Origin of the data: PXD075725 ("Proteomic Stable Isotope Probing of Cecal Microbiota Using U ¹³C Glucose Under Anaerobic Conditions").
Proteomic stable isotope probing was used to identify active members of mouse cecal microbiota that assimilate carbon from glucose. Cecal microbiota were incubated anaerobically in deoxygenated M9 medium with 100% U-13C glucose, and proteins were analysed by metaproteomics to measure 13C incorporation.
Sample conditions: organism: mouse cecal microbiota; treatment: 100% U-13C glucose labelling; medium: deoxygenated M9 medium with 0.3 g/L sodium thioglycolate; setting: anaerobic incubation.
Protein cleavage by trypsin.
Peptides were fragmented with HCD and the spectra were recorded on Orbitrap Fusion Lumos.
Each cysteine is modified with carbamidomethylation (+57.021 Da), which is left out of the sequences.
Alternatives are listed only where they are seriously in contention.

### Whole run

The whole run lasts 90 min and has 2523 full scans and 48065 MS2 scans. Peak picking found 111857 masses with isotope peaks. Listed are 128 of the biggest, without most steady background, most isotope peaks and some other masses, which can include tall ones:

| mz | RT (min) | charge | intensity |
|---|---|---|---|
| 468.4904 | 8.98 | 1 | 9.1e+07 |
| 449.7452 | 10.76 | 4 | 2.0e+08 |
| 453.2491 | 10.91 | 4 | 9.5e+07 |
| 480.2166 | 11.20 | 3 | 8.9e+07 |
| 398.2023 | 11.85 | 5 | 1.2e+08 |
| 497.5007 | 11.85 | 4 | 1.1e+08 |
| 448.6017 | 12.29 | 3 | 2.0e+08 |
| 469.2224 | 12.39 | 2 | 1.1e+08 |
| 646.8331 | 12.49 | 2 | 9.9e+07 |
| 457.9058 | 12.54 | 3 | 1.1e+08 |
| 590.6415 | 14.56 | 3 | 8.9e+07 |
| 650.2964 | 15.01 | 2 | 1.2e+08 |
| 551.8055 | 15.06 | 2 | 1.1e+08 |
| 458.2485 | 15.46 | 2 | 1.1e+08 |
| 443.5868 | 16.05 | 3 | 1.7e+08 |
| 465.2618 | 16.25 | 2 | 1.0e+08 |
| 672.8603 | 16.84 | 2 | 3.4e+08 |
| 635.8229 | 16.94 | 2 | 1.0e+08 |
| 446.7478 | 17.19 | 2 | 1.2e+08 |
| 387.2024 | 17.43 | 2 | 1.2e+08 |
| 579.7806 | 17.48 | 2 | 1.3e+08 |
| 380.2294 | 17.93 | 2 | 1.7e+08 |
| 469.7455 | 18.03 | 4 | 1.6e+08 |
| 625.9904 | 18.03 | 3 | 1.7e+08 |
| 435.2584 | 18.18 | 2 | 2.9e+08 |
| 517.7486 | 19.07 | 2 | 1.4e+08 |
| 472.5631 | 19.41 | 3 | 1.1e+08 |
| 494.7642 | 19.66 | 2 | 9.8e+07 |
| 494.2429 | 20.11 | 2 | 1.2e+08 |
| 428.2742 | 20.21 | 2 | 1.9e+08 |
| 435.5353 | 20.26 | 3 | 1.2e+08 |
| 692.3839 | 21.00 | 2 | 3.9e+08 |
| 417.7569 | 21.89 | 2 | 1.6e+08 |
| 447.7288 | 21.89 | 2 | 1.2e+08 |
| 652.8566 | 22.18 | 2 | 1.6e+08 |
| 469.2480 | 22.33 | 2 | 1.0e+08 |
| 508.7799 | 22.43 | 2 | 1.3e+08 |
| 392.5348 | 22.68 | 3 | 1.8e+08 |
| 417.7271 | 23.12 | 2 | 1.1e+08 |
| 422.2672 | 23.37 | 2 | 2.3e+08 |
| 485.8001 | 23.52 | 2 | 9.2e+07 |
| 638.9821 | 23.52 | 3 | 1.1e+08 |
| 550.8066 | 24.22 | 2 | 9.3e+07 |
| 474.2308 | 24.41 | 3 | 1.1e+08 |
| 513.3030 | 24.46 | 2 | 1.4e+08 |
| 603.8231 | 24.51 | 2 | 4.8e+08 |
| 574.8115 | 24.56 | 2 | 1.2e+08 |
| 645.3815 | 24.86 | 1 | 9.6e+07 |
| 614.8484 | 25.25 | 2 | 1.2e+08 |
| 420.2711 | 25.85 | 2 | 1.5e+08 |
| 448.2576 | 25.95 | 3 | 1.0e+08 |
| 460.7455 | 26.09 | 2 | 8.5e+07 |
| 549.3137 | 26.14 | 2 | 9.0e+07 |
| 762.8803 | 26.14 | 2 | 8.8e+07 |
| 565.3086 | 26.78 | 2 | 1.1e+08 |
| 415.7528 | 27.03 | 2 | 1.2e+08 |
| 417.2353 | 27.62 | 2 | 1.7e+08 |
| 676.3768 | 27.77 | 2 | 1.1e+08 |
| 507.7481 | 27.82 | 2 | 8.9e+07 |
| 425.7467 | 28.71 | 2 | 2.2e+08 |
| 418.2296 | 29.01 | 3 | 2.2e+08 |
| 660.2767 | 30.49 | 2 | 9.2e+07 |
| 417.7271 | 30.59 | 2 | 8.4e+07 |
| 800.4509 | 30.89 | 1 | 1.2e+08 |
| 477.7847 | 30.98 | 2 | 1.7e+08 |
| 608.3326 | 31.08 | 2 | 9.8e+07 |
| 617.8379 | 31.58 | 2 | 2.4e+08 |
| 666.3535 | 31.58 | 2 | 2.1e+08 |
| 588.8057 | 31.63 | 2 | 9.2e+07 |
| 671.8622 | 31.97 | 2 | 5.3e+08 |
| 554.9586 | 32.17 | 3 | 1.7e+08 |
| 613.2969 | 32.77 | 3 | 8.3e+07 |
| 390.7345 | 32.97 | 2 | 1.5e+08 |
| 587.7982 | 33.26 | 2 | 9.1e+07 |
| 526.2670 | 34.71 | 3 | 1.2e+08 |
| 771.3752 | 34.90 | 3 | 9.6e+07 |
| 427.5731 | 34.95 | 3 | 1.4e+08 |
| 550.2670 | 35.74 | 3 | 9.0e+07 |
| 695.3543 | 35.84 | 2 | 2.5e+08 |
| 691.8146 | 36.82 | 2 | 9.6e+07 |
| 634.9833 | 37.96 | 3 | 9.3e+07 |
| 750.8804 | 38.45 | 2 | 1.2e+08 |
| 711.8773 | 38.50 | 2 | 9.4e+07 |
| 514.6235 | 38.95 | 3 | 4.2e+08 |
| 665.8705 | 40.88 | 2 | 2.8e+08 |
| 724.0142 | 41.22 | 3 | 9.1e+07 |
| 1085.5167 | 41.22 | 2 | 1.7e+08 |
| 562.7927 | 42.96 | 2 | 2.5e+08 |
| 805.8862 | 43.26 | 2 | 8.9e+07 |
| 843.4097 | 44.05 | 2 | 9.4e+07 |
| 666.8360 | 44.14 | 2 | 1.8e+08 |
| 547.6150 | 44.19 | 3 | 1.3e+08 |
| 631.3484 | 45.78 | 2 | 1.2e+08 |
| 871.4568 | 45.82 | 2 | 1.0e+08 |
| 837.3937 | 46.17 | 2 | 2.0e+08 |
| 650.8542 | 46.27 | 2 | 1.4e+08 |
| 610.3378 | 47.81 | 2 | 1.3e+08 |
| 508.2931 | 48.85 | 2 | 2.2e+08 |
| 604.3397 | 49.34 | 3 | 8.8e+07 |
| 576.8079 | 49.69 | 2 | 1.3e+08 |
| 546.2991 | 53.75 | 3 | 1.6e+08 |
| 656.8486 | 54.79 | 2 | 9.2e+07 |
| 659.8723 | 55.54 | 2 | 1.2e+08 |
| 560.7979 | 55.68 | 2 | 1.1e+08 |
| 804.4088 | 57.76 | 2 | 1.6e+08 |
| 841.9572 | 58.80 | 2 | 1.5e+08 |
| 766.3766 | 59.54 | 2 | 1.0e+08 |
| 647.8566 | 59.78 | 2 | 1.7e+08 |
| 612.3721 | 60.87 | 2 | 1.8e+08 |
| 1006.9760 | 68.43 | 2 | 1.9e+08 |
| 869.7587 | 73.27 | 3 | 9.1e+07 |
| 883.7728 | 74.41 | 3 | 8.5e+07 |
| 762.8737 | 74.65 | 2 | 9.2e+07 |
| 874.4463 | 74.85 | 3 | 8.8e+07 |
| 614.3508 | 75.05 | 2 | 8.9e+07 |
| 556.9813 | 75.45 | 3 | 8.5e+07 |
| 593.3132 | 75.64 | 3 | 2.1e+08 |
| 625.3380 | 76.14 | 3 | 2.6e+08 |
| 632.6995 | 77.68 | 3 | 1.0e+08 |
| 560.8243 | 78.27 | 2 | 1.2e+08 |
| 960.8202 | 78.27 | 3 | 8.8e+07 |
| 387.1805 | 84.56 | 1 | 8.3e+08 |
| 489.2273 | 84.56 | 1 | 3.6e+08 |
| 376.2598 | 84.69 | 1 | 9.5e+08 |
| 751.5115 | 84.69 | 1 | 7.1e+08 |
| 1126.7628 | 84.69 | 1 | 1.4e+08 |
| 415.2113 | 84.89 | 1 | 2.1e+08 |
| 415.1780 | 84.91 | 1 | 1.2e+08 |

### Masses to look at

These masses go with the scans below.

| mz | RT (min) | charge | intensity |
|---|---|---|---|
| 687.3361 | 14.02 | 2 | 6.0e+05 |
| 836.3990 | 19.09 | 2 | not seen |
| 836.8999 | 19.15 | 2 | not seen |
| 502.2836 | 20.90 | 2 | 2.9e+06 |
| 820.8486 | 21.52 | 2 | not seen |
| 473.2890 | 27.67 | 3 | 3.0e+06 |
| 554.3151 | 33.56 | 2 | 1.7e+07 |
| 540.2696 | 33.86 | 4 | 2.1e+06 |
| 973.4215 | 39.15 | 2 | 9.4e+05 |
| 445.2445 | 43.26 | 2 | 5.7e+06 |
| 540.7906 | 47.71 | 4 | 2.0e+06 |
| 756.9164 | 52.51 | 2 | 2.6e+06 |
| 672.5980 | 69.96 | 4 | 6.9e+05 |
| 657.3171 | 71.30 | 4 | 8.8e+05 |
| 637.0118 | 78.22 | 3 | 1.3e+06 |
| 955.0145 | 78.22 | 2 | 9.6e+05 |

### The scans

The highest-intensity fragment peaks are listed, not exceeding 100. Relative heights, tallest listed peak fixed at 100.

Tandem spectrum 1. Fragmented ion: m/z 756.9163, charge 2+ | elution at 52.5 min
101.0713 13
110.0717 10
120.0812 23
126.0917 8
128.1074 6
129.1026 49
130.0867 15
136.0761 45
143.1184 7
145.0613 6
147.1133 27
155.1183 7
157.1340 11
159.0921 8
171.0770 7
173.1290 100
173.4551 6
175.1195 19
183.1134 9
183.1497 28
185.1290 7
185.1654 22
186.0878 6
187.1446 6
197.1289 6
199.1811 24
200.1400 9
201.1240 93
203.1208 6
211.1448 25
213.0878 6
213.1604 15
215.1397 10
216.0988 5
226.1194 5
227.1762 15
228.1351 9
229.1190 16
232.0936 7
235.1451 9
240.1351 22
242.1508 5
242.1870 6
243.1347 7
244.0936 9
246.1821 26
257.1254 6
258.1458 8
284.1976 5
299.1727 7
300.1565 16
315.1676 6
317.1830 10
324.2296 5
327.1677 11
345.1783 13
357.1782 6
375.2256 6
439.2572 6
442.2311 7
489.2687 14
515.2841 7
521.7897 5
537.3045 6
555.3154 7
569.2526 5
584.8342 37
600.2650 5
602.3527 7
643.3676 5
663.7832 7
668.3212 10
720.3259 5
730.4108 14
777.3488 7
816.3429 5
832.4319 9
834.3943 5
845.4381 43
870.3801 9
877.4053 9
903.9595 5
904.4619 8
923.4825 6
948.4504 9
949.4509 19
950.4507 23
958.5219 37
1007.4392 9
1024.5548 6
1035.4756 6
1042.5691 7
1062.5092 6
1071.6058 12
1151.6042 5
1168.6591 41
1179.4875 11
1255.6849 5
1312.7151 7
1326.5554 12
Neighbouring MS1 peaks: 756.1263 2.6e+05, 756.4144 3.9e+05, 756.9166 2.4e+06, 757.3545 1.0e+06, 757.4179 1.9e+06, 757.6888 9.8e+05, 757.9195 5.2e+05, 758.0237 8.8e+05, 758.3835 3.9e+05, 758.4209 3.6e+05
Fragment assignments:
- 101.0713: imm(Q)
- 129.1026: y1-H2O
- 130.0867: y1-NH3
- 145.0613: internal SG
- 147.1133: y1
- 173.1290: a2
- 183.1134: b2-H2O
- 183.1497: internal PL-CO
- 199.1811: internal LI-CO
- 200.1400: internal IN-CO
- 201.1240: b2
- 211.1448: internal PL
- 216.0988: internal DQ-CO
- 227.1762: internal LI
- 228.1351: internal IN
- 229.1190: internal ID
- 232.0936: internal SGS
- 240.1351: b3-H2O
- 242.1508: internal QI
- 244.0936: internal DQ
- 246.1821: y2
- 258.1458: b3
- 317.1830: a4
- 324.2296: internal PLI
- 327.1677: b4-H2O
- 345.1783: b4
- 357.1782: internal IDQ
- 375.2256: y3
- 439.2572: internal PLID
- 442.2311: b5
- 489.2687: y4
- 537.3045: b6-H2O
- 555.3154: b6
- 584.8342: y10++
- 602.3527: y5
- 730.4108: y6
- 845.4381: y7
- 958.5219: y8
- 1071.6058: y9
- 1168.6591: y10
- 1255.6849: y11
- 1312.7151: y12
Match: LSGSPLIDQINEVK
Match confidence: near certain
Likely co-fragmented peptide: TVSTQSLNIFGDHSDVYACR (3+, m/z 757.35): y1 175.1195, y4 569.2526, y5 668.3212, y7 870.3801, y8 1007.4392, y10 1179.4875, y11 1326.5554

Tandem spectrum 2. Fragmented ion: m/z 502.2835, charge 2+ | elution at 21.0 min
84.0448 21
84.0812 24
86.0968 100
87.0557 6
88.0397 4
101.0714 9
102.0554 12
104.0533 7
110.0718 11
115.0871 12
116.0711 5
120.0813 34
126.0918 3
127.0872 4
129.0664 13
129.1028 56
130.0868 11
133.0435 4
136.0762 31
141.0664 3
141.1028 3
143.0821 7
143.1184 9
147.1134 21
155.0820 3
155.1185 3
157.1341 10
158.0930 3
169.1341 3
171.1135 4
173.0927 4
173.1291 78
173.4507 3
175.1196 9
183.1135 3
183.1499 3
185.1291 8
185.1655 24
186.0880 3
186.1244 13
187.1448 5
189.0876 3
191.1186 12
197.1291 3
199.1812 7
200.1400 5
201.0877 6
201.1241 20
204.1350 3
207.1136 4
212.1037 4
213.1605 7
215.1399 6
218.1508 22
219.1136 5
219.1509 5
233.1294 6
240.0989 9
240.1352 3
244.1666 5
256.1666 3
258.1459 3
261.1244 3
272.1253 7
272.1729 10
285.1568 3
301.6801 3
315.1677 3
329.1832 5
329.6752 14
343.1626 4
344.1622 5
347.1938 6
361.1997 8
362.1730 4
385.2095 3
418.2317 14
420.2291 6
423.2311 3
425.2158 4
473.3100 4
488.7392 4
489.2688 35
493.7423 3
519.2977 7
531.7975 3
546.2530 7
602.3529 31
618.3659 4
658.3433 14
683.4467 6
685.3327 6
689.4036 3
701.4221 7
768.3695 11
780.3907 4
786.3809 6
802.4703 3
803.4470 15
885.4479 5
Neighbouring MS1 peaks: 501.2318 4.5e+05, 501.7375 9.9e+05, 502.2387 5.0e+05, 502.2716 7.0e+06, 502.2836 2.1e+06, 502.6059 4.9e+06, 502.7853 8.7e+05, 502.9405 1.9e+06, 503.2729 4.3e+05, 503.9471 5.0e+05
Fragment assignments:
- 84.0812: imm(K-NH3)
- 86.0968: imm(L/I)
- 87.0557: imm(N)
- 129.1028: y1-H2O
- 130.0868: y1-NH3
- 133.0435: imm(C(cam))
- 147.1134: y1
- 173.1291: a2
- 183.1135: b2-H2O
- 201.1241: b2
- 285.1568: internal VNA
- 315.1677: b3
- 420.2291: y3
- 519.2977: y4
- 618.3659: y5
- 689.4036: y6
- 803.4470: y7
Match: TVNAVVCIK
Match confidence: very likely

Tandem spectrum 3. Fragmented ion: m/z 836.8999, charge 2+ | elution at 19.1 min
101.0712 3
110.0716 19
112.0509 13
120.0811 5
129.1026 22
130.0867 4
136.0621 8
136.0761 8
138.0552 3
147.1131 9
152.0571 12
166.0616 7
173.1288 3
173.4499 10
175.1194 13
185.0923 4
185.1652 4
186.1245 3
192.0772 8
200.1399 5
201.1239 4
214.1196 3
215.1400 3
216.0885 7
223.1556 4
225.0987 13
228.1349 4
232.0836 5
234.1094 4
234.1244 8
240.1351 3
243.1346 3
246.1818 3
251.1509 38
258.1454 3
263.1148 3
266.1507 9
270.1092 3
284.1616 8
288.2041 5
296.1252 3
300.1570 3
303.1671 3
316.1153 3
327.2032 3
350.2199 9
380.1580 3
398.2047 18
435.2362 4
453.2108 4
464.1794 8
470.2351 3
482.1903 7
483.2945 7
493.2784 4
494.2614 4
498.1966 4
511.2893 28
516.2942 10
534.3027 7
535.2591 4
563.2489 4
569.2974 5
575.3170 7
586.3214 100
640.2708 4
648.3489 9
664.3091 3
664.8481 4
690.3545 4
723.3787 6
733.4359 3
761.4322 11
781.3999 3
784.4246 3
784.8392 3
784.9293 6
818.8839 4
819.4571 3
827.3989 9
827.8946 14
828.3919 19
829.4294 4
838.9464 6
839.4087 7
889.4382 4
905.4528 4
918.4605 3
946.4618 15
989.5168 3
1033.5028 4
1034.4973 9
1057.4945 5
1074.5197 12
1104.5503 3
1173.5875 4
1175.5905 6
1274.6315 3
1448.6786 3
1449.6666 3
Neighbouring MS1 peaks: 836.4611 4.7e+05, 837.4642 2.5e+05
Fragment assignments:
- 101.0712: a1
- 175.1194: y1
- 288.2041: y2
- 380.1580: b4-H2O
- 482.1903: b5-NH3
- 575.3170: y5
- 827.3989: precursor-H2O++
- 827.8946: precursor-NH3++
- 828.3919: precursor-NH3++ 13C
- 889.4382: y8
- 946.4618: y9
- 1057.4945: y10-NH3
- 1074.5197: y10
- 1173.5875: y11
- 1274.6315: y12
Match: QGPDTVQGQADASEIR isolated at M+1
Match confidence: very likely

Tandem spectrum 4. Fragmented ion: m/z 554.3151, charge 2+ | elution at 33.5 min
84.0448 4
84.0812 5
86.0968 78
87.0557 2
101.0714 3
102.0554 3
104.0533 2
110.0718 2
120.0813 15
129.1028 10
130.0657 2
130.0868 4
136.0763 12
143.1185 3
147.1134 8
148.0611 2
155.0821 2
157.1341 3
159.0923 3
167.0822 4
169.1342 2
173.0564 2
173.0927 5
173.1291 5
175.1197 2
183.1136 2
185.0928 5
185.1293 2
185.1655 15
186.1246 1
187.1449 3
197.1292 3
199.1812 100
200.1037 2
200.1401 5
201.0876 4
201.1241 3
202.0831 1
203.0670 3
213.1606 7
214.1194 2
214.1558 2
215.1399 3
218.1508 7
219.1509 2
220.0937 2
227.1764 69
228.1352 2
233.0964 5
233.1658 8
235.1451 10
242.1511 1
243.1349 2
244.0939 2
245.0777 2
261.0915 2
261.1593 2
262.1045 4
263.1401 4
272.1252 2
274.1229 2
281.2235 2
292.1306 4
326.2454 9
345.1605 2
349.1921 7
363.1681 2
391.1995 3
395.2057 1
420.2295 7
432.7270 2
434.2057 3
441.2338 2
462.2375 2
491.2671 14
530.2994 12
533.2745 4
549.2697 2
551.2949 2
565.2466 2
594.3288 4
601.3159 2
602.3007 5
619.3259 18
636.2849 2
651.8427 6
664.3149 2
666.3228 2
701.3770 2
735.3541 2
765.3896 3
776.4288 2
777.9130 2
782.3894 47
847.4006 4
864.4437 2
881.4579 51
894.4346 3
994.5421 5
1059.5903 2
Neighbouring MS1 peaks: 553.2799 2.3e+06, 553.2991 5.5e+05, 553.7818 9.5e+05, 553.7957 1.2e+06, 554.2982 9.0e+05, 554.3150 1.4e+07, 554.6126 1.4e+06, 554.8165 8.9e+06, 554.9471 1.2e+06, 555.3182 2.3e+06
Fragment assignments:
- 84.0448: imm(Q-NH3)
- 84.0812: imm(K-NH3)
- 86.0968: imm(L/I)
- 101.0714: imm(Q)
- 104.0533: imm(M)
- 129.1028: y1-H2O
- 130.0868: y1-NH3
- 136.0763: imm(Y)
- 147.1134: y1
- 185.1655: internal LV-CO
- 199.1812: a2
- 200.1037: internal QA
- 200.1401: y2-H2O
- 201.1241: y2-NH3
- 213.1606: internal LV
- 218.1508: y2
- 227.1764: b2
- 235.1451: internal VY-CO
- 263.1401: internal VY
- 274.1229: internal AAM
- 292.1306: internal YQ
- 326.2454: b3
- 345.1605: internal AAMA
- 349.1921: y3
- 363.1681: internal YQA
- 391.1995: internal VYQ
- 420.2295: y4
- 434.2057: internal YQAA
- 441.2338: y8++
- 462.2375: internal VYQA
- 491.2671: y5
- 602.3007: y6-NH3
- 619.3259: y6
- 782.3894: y7
- 881.4579: y8
- 994.5421: y9
Match: LLVYQAAMAK
Match confidence: near certain

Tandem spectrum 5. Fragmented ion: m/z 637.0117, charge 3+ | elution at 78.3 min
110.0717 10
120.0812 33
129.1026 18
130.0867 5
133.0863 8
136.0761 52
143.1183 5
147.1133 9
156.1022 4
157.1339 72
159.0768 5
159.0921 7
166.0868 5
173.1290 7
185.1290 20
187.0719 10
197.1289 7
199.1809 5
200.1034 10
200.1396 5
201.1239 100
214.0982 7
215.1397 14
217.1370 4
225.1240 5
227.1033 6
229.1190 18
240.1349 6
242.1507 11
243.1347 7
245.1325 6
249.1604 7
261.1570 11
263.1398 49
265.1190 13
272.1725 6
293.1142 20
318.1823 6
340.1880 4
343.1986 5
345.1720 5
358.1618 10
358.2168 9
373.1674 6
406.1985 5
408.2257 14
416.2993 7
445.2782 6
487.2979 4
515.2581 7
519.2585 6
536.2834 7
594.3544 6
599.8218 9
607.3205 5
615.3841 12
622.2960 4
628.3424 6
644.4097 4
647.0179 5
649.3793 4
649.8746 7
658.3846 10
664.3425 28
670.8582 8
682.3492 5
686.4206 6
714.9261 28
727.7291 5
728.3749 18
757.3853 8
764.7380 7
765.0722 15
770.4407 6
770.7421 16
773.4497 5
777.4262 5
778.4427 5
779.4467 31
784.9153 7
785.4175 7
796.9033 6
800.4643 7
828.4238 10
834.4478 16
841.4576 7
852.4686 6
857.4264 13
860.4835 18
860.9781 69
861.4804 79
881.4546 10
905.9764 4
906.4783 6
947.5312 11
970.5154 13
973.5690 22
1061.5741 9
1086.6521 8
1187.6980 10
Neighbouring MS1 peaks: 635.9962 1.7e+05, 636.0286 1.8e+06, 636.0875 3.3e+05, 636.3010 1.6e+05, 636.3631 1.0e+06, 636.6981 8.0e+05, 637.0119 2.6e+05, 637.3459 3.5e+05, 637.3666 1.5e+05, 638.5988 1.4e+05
Fragment assignments:
- 200.1034: b2
- 272.1725: y2
- 406.1985: y7-NH3++
- 515.2581: y4
- 628.3424: y5
- 757.3853: y6
- 828.4238: y7
Match: AQLPCLLTALAELNEPR
Match confidence: very likely

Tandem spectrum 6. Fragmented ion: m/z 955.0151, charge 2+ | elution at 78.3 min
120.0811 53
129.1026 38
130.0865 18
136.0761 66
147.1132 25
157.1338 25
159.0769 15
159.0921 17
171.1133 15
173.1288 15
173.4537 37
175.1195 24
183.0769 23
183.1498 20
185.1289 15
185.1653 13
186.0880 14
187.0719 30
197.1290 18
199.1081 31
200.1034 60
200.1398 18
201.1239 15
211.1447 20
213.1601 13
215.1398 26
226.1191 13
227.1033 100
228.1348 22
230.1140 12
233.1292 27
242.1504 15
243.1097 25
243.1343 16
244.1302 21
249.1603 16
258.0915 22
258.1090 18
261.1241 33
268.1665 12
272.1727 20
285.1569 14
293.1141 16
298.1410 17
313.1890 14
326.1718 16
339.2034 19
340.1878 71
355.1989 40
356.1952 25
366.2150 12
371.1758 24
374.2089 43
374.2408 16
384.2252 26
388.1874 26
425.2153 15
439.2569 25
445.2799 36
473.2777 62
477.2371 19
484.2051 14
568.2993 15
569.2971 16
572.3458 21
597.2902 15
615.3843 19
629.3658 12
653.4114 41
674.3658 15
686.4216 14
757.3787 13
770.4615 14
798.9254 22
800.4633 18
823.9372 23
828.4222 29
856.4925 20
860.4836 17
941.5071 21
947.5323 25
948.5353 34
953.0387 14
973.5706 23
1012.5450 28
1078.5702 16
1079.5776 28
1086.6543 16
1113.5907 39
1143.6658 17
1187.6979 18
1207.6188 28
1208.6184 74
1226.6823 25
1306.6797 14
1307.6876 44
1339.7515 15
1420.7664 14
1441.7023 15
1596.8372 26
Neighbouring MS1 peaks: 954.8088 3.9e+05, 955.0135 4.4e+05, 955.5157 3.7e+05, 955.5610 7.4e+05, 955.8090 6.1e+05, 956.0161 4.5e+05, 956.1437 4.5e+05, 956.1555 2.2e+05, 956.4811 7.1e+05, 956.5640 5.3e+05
Same neutral mass as scan 5, at another charge and at about the same time. The peaks in common include that scan's b2, y2, y6 and y7.
Fragment assignments:
- 175.1195: y1
- 183.0769: b2-NH3
- 200.1034: b2
- 272.1727: y2
- 313.1890: b3
- 757.3787: y6
- 798.9254: y14++
- 828.4222: y7
- 941.5071: y8
- 1012.5450: y9
- 1113.5907: y10
- 1226.6823: y11
- 1339.7515: y12
- 1596.8372: y14
Match: AQLPCLLTALAELNEPR
Match confidence: very likely

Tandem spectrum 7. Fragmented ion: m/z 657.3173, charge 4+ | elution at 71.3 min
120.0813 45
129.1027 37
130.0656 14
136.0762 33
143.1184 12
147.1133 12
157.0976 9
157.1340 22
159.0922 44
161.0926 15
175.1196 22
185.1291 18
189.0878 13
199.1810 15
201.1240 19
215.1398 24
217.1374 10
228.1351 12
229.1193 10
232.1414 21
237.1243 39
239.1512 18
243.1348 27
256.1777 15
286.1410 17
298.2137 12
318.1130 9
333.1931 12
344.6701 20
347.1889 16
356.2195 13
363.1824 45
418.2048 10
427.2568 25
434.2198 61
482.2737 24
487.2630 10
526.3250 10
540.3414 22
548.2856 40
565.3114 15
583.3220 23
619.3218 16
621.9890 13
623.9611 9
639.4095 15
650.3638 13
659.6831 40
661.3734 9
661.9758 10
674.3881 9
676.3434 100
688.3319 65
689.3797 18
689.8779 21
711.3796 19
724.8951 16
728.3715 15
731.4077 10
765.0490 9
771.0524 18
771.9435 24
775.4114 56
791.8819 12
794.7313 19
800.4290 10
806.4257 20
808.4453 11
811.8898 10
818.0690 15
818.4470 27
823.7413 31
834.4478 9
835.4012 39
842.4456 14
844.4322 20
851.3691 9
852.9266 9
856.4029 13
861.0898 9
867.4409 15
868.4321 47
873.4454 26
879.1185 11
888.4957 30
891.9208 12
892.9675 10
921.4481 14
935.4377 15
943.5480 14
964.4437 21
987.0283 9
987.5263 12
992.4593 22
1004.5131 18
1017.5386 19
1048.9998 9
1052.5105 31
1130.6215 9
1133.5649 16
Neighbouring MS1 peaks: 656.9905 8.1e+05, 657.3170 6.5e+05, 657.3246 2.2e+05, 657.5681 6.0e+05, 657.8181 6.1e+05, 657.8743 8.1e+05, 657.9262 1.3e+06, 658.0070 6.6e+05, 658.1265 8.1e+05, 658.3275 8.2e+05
Fragment assignments:
- 129.1027: a2
- 136.0762: imm(Y)
- 157.0976: b2
- 159.0922: imm(W)
- 175.1196: y1
- 286.1410: b3
- 623.9611: y17+++
- 661.9758: y18+++
- 791.8819: y14++
- 844.4322: b8
- 856.4029: y15++
- 891.9208: y16++
- 935.4377: y17++
- 992.4593: y18++
- 1048.9998: y19++
Match: VGEMLLNSAEAAWHLGNYTHAADR
Match confidence: very likely

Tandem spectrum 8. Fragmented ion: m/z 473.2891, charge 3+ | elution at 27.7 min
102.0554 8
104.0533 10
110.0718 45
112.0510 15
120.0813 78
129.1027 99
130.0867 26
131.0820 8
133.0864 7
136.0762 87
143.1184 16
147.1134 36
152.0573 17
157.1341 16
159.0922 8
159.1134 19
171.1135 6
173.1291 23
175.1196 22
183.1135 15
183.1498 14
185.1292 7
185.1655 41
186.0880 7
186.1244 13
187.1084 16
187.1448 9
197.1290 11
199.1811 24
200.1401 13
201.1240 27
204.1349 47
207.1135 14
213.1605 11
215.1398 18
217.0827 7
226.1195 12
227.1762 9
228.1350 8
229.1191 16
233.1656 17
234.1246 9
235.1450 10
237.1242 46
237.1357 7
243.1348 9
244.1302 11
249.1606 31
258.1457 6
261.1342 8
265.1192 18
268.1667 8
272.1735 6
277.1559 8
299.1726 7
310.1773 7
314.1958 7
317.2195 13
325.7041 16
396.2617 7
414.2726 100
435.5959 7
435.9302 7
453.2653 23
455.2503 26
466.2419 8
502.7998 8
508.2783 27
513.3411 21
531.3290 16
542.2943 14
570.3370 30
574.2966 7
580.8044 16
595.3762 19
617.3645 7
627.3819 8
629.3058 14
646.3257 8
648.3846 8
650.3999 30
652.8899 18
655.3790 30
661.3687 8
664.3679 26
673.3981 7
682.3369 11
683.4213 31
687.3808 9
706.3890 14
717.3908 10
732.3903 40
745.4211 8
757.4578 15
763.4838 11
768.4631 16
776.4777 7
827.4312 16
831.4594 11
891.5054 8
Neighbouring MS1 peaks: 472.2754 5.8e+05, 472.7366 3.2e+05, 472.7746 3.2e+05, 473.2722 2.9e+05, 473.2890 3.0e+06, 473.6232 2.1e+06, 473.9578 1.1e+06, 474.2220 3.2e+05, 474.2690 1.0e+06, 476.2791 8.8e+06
Fragment assignments:
- 110.0718: imm(H)
- 129.1027: y1-H2O
- 130.0867: y1-NH3
- 147.1134: y1
- 159.1134: y3++
- 186.1244: y2-H2O
- 187.1084: y2-NH3
- 201.1240: a2
- 204.1349: y2
- 229.1191: b2
- 268.1667: internal PIG
- 299.1726: internal ANI
- 317.2195: y3
- 325.7041: y6++
- 396.2617: y4-H2O
- 414.2726: y4
- 435.5959: y12+++
- 435.9302: y12+++ 13C
- 453.2653: b8++
- 502.7998: b9++
- 513.3411: y5
- 531.3290: y10++
- 542.2943: b5
- 595.3762: y11++
- 627.3819: a6
- 650.3999: y6
- 652.8899: y12++
- 655.3790: b6
- 763.4838: y7
- 768.4631: b7
Match: LDKANIIHVPIGK
Match confidence: near certain

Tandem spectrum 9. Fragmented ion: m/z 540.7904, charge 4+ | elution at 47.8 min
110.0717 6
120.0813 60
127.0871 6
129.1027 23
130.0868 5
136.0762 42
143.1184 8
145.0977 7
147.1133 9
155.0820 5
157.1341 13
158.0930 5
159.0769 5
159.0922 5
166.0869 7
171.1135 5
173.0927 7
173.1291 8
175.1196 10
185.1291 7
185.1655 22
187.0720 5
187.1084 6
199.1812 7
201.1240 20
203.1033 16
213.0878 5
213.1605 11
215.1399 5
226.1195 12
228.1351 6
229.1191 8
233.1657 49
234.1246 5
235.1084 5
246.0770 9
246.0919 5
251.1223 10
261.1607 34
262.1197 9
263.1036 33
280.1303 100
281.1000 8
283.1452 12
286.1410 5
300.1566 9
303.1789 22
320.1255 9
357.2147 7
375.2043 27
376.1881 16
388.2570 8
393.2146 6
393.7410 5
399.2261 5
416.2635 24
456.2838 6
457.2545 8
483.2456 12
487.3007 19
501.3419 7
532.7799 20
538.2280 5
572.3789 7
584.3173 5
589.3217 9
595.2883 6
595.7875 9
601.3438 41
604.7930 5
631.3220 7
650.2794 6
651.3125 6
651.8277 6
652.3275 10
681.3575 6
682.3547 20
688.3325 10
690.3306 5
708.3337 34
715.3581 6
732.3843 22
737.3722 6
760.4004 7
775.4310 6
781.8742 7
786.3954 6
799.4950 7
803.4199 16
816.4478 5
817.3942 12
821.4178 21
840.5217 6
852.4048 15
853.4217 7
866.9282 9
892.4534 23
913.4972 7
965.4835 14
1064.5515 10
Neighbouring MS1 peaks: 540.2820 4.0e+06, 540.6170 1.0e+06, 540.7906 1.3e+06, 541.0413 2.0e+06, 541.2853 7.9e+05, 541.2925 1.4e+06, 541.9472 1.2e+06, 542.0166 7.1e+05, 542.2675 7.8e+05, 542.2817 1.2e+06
Fragment assignments: no ion series assigned
Match: not identified

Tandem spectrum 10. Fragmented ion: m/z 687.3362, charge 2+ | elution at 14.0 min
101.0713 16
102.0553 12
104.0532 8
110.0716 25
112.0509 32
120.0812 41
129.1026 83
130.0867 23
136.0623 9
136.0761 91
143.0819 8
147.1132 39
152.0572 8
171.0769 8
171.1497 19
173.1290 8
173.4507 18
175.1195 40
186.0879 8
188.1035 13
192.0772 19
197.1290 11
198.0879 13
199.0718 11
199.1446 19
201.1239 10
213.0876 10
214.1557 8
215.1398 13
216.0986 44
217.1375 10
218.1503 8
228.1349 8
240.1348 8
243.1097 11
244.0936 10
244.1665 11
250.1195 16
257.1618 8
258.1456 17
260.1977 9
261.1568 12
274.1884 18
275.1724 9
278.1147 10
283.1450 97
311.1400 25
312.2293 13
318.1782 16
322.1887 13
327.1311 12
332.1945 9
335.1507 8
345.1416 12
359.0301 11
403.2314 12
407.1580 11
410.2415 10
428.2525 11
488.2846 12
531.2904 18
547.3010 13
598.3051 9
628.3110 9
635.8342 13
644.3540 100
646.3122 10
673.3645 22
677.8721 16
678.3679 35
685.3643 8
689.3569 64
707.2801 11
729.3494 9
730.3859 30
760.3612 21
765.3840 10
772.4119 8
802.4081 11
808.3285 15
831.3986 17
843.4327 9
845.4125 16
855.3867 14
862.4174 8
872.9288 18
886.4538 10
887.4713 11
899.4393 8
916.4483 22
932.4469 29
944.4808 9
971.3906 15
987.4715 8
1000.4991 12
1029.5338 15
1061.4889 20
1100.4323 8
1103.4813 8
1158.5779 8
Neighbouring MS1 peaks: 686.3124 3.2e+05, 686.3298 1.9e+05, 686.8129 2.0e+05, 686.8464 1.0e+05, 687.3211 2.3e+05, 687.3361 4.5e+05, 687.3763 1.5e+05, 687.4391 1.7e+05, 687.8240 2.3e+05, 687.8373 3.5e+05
Fragment assignments:
- 101.0713: imm(Q)
- 102.0553: imm(E)
- 129.1026: y1-H2O
- 130.0867: y1-NH3
- 147.1132: y1
- 188.1035: a2
- 198.0879: b2-H2O
- 199.0718: b2-NH3
- 216.0986: b2
- 261.1568: y2
- 318.1782: y3
- 327.1311: b3-H2O
- 345.1416: b3
- 488.2846: y5
- 673.3645: y7
- 802.4081: y8
- 916.4483: y9
- 1029.5338: y10
- 1158.5779: y11
Match: NTELNEGQGLGNK
Match confidence: near certain

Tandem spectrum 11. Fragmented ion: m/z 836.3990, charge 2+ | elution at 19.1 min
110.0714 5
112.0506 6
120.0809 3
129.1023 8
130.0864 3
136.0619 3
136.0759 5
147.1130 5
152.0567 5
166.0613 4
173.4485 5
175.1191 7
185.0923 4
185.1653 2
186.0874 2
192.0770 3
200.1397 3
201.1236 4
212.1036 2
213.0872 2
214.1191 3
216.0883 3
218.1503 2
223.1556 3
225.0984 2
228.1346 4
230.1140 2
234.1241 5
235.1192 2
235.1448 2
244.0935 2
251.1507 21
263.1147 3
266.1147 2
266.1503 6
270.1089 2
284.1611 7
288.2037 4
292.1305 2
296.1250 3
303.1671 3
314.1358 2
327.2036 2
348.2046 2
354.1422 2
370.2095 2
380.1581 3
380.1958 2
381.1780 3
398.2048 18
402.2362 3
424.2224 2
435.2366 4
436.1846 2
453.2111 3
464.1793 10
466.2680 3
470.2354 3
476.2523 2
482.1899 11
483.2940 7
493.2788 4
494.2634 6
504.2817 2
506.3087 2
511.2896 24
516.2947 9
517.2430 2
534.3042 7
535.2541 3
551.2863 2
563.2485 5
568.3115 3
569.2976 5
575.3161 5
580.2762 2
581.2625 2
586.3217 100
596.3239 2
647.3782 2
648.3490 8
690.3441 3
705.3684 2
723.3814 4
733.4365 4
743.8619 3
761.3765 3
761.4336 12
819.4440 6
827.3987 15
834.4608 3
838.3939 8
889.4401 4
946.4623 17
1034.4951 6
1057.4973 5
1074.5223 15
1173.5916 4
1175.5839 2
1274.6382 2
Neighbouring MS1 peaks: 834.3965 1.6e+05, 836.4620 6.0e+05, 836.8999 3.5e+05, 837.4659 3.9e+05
Fragment assignments:
- 175.1191: y1
- 186.0874: b2
- 266.1147: b3-NH3
- 288.2037: y2
- 380.1581: b4-H2O
- 482.1899: b5-NH3
- 504.2817: y4
- 575.3161: y5
- 580.2762: b6-H2O
- 581.2625: b6-NH3
- 690.3441: y6
- 743.8619: y14++
- 761.3765: y7
- 827.3987: precursor-H2O++
- 889.4401: y8
- 946.4623: y9
- 1057.4973: y10-NH3
- 1074.5223: y10
- 1173.5916: y11
- 1274.6382: y12
Match: QGPDTVQGQADASEIR
Match confidence: near certain

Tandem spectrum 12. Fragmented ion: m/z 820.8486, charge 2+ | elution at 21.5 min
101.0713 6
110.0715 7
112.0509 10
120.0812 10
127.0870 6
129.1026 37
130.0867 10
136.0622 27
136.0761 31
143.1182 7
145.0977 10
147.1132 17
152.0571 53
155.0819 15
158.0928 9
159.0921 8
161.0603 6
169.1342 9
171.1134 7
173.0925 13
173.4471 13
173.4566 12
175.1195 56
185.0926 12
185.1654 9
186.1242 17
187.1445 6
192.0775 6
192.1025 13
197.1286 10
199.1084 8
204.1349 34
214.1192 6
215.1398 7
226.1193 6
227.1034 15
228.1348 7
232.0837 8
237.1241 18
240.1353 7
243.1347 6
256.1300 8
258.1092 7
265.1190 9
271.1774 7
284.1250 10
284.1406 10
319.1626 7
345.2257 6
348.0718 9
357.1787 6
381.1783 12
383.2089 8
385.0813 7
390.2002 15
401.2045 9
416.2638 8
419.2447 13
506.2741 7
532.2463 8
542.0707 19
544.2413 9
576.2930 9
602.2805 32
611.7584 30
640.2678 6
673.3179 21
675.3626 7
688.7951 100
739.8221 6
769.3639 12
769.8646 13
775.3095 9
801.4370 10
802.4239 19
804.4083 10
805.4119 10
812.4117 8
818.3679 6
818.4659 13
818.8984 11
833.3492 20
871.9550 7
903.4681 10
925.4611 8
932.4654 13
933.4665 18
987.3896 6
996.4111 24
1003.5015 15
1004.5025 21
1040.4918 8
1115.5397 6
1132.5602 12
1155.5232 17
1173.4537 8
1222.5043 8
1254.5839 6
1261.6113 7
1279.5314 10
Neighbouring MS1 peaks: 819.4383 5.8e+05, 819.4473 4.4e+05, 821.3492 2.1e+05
Fragment assignments:
- 129.1026: y1-H2O
- 130.0867: y1-NH3
- 136.0761: imm(Y)
- 147.1132: y1
- 186.1242: y2-H2O
- 204.1349: y2
- 237.1241: a2
- 256.1300: internal TPG
- 265.1190: b2
- 284.1250: internal GPE
- 319.1626: y3
- 381.1783: internal PGPE
- 390.2002: y4
- 544.2413: internal PGPEY
- 602.2805: y6
- 611.7584: y11++
- 640.2678: y12++
- 673.3179: y7
- 688.7951: y13++
- 833.3492: y8
- 996.4111: y9
- 1222.5043: y11
- 1279.5314: y12
Match: YTPGPEYCAPDADGK
Match confidence: near certain

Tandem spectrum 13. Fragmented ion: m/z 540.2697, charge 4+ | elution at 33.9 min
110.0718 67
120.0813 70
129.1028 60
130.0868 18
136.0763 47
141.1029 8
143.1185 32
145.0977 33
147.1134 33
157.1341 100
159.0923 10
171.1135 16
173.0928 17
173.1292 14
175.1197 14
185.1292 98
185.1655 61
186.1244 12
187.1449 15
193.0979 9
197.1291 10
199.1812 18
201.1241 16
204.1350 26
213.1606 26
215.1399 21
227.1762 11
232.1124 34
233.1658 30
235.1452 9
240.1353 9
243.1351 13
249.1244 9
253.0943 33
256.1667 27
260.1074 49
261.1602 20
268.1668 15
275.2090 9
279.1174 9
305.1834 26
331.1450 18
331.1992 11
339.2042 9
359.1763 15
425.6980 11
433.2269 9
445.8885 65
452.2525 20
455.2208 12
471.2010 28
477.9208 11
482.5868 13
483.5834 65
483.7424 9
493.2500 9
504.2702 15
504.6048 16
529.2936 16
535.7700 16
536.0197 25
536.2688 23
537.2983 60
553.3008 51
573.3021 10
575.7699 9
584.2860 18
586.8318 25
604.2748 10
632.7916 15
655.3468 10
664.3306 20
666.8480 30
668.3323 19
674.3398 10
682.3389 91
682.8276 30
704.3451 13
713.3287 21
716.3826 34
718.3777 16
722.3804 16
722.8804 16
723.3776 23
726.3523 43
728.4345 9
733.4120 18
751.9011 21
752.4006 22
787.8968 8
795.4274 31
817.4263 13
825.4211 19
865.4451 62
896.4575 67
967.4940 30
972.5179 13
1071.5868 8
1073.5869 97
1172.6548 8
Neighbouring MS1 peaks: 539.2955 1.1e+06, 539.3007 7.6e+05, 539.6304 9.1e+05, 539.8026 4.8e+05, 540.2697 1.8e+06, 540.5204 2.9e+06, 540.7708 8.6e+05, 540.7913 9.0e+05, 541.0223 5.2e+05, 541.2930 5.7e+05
Fragment assignments:
- 110.0718: imm(H)
- 120.0813: imm(F)
- 129.1028: y1-H2O
- 130.0868: y1-NH3
- 147.1134: y1
- 186.1244: y2-H2O
- 204.1350: y2
- 253.0943: b2
- 305.1834: y3
- 425.6980: b7++
- 452.2525: y4
- 455.2208: b13+++
- 471.2010: b4
- 482.5868: y14+++
- 535.7700: precursor-H2O++++
- 536.0197: precursor-NH3++++
- 536.2688: y5-NH3
- 553.3008: y5
- 575.7699: b10++
- 584.2860: b5
- 604.2748: b11++
- 632.7916: b12++
- 664.3306: y6-H2O
- 674.3398: y19+++
- 682.3389: y6
- 713.3287: b6
- 723.3776: y14++
- 787.8968: y15++
- 795.4274: y7
Match: HDAFIEHDGKGGVIETFTGK
Match confidence: near certain

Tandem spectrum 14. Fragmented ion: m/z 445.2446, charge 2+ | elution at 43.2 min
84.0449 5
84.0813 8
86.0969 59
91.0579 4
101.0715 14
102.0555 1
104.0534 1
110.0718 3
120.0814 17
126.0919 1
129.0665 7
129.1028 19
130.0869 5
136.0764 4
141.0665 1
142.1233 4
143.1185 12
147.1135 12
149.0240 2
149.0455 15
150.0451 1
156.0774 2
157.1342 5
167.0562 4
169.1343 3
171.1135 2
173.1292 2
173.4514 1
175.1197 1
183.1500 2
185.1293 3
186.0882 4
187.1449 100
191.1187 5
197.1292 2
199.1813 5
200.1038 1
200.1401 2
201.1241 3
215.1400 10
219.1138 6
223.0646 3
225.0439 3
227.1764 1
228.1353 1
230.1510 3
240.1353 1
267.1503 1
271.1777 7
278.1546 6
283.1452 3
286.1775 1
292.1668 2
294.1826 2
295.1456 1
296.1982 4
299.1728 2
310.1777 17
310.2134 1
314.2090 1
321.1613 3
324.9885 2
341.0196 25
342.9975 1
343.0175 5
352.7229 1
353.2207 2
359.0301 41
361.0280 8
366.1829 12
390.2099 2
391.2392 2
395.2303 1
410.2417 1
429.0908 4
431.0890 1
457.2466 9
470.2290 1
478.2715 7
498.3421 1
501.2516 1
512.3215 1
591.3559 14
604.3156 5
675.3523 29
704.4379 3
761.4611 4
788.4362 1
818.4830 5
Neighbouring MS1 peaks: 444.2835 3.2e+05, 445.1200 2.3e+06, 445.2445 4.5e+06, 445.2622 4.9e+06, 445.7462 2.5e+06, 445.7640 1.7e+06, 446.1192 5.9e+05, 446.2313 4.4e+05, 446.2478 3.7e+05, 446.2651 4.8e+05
Fragment assignments:
- 84.0813: imm(K-NH3)
- 86.0969: imm(L/I)
- 120.0814: imm(F)
- 129.1028: y1-H2O
- 130.0869: y1-NH3
- 136.0764: imm(Y)
- 147.1135: y1
- 157.1342: internal IA-CO
- 185.1293: internal IA
- 187.1449: a2
- 191.1187: internal AF-CO
- 197.1292: b2-H2O
- 215.1400: b2
- 219.1138: internal AF
- 267.1503: internal FF-CO
- 286.1775: b3
- 292.1668: y2-H2O
- 295.1456: internal FF
- 310.1777: y2
- 366.1829: internal AFF
- 457.2466: y3
- 604.3156: y4
- 675.3523: y5
- 788.4362: y6
Match: TIAFFYK
Match confidence: very likely

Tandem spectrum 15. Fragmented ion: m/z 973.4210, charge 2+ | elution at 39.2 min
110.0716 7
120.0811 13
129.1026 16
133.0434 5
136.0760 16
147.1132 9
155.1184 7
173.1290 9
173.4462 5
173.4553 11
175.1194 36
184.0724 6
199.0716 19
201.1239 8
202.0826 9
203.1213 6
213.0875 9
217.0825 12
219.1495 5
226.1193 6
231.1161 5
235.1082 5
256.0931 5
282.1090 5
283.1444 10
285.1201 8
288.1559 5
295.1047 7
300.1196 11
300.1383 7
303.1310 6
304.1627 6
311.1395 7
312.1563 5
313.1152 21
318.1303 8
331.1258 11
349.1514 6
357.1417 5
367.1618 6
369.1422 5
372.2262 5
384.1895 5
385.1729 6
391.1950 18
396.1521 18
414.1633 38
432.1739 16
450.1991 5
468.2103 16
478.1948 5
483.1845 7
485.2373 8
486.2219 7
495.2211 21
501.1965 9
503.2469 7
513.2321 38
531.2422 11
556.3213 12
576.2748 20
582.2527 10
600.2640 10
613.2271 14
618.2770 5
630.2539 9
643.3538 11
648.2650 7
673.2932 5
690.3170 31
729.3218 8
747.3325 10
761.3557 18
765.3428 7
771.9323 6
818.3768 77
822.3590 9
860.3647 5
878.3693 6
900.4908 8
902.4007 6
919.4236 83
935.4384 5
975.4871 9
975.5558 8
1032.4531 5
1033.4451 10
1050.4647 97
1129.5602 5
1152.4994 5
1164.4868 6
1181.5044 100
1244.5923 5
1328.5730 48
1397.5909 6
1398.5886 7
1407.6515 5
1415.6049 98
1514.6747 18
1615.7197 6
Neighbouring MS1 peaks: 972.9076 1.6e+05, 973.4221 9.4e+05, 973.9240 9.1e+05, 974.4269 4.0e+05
Fragment assignments:
- 120.0811: imm(F)
- 173.1290: internal TV-CO
- 175.1194: y1
- 184.0724: b3-H2O
- 199.0716: internal SE-H2O
- 201.1239: internal TV
- 202.0826: b3
- 217.0825: internal SE
- 235.1082: internal SF
- 288.1559: internal TVS
- 300.1196: internal SET-H2O
- 303.1310: a4
- 304.1627: y2
- 313.1152: b4-H2O
- 318.1303: internal SET
- 331.1258: b4
- 391.1950: y3
- 414.1633: b5-H2O
- 432.1739: b5
- 503.2469: a6
- 513.2321: b6-H2O
- 531.2422: b6
- 576.2748: y5
- 582.2527: y11-H2O++
- 600.2640: b7-H2O
- 618.2770: b7
- 673.2932: y6-NH3
- 690.3170: y6
- 747.3325: b8-H2O
- 761.3557: y7
- 765.3428: b8
- 818.3768: y8
- 878.3693: b9-H2O
- 902.4007: y9-NH3
- 919.4236: y9
- 1032.4531: y10-H2O
- 1033.4451: y10-NH3
- 1050.4647: y10
- 1164.4868: y11-NH3
- 1181.5044: y11
- 1328.5730: y12
- 1397.5909: y13-H2O
- 1398.5886: y13-NH3
- 1415.6049: y13
- 1514.6747: y14
- 1615.7197: y15
Match: GGSETVSFMMTGANGQSER
Match confidence: near certain

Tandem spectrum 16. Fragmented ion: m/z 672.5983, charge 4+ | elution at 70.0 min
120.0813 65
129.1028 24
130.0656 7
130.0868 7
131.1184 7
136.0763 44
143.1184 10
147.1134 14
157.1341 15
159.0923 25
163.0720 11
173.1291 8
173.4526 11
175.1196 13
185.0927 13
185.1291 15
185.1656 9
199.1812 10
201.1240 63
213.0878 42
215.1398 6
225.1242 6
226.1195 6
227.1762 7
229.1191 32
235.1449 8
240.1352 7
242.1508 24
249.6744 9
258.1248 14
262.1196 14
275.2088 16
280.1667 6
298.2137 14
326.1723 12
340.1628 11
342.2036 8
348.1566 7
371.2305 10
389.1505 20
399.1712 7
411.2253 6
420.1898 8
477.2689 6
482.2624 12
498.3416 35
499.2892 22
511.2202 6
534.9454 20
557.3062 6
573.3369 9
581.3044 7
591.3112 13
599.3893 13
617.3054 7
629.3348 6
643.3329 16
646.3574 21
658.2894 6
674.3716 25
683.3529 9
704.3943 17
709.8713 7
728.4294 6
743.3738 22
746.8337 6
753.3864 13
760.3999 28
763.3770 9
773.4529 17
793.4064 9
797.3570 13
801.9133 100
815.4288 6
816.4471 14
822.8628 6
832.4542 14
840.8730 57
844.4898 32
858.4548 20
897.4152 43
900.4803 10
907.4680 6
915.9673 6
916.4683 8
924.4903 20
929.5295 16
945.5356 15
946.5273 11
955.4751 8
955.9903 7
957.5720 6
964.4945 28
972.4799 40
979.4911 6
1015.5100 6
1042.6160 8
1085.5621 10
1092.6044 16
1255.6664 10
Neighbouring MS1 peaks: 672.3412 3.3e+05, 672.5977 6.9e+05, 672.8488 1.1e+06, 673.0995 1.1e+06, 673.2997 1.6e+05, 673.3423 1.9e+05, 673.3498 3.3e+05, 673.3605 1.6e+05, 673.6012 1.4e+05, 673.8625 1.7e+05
Fragment assignments:
- 120.0813: imm(F)
- 129.1028: y1-H2O
- 130.0868: y1-NH3
- 136.0763: imm(Y)
- 147.1134: y1
- 185.0927: internal PS
- 201.1240: internal DL-CO
- 213.0878: internal PD
- 229.1191: internal DL
- 240.1352: b2-H2O
- 242.1508: internal LQ
- 262.1196: internal FN
- 275.2088: y2
- 326.1723: internal PDL
- 348.1566: internal PSY
- 371.2305: b3
- 477.2689: y4
- 482.2624: b4-NH3
- 499.2892: b4
- 511.2202: internal PSYY
- 534.9454: y13+++
- 591.3112: y5
- 629.3348: b5-NH3
- 643.3329: y16+++
- 646.3574: b5
- 658.2894: internal PSYYF
- 704.3943: y6
- 709.8713: y11++
- 743.3738: b6-NH3
- 753.3864: y12++
- 760.3999: b6
- 793.4064: y13-NH3++
- 801.9133: y13++
- 815.4288: y7-NH3
- 832.4542: y7
- 858.4548: y14++
- 915.9673: y15++
- 916.4683: y15++ 13C
- 945.5356: y8
- 955.9903: y16-NH3++
- 964.4945: y16++
- 972.4799: b8
- 1085.5621: b9
- 1092.6044: y9
- 1255.6664: y10
Match: KELQFNPDLPSYYFLQLNSDKK
Match confidence: near certain

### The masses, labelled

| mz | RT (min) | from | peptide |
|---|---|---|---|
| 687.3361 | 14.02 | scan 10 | NTELNEGQGLGNK |
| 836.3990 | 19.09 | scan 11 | QGPDTVQGQADASEIR |
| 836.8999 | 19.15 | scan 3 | QGPDTVQGQADASEIR isolated at M+1 |
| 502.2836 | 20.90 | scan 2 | TVNAVVCIK |
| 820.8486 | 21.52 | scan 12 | YTPGPEYCAPDADGK |
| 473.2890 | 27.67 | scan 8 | LDKANIIHVPIGK |
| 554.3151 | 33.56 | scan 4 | LLVYQAAMAK |
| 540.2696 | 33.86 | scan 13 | HDAFIEHDGKGGVIETFTGK |
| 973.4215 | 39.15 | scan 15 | GGSETVSFMMTGANGQSER |
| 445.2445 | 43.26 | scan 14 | TIAFFYK |
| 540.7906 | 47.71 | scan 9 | no label |
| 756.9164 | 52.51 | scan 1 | LSGSPLIDQINEVK |
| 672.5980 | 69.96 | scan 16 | KELQFNPDLPSYYFLQLNSDKK |
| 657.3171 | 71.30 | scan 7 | VGEMLLNSAEAAWHLGNYTHAADR |
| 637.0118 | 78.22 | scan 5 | AQLPCLLTALAELNEPR |
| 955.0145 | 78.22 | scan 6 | AQLPCLLTALAELNEPR |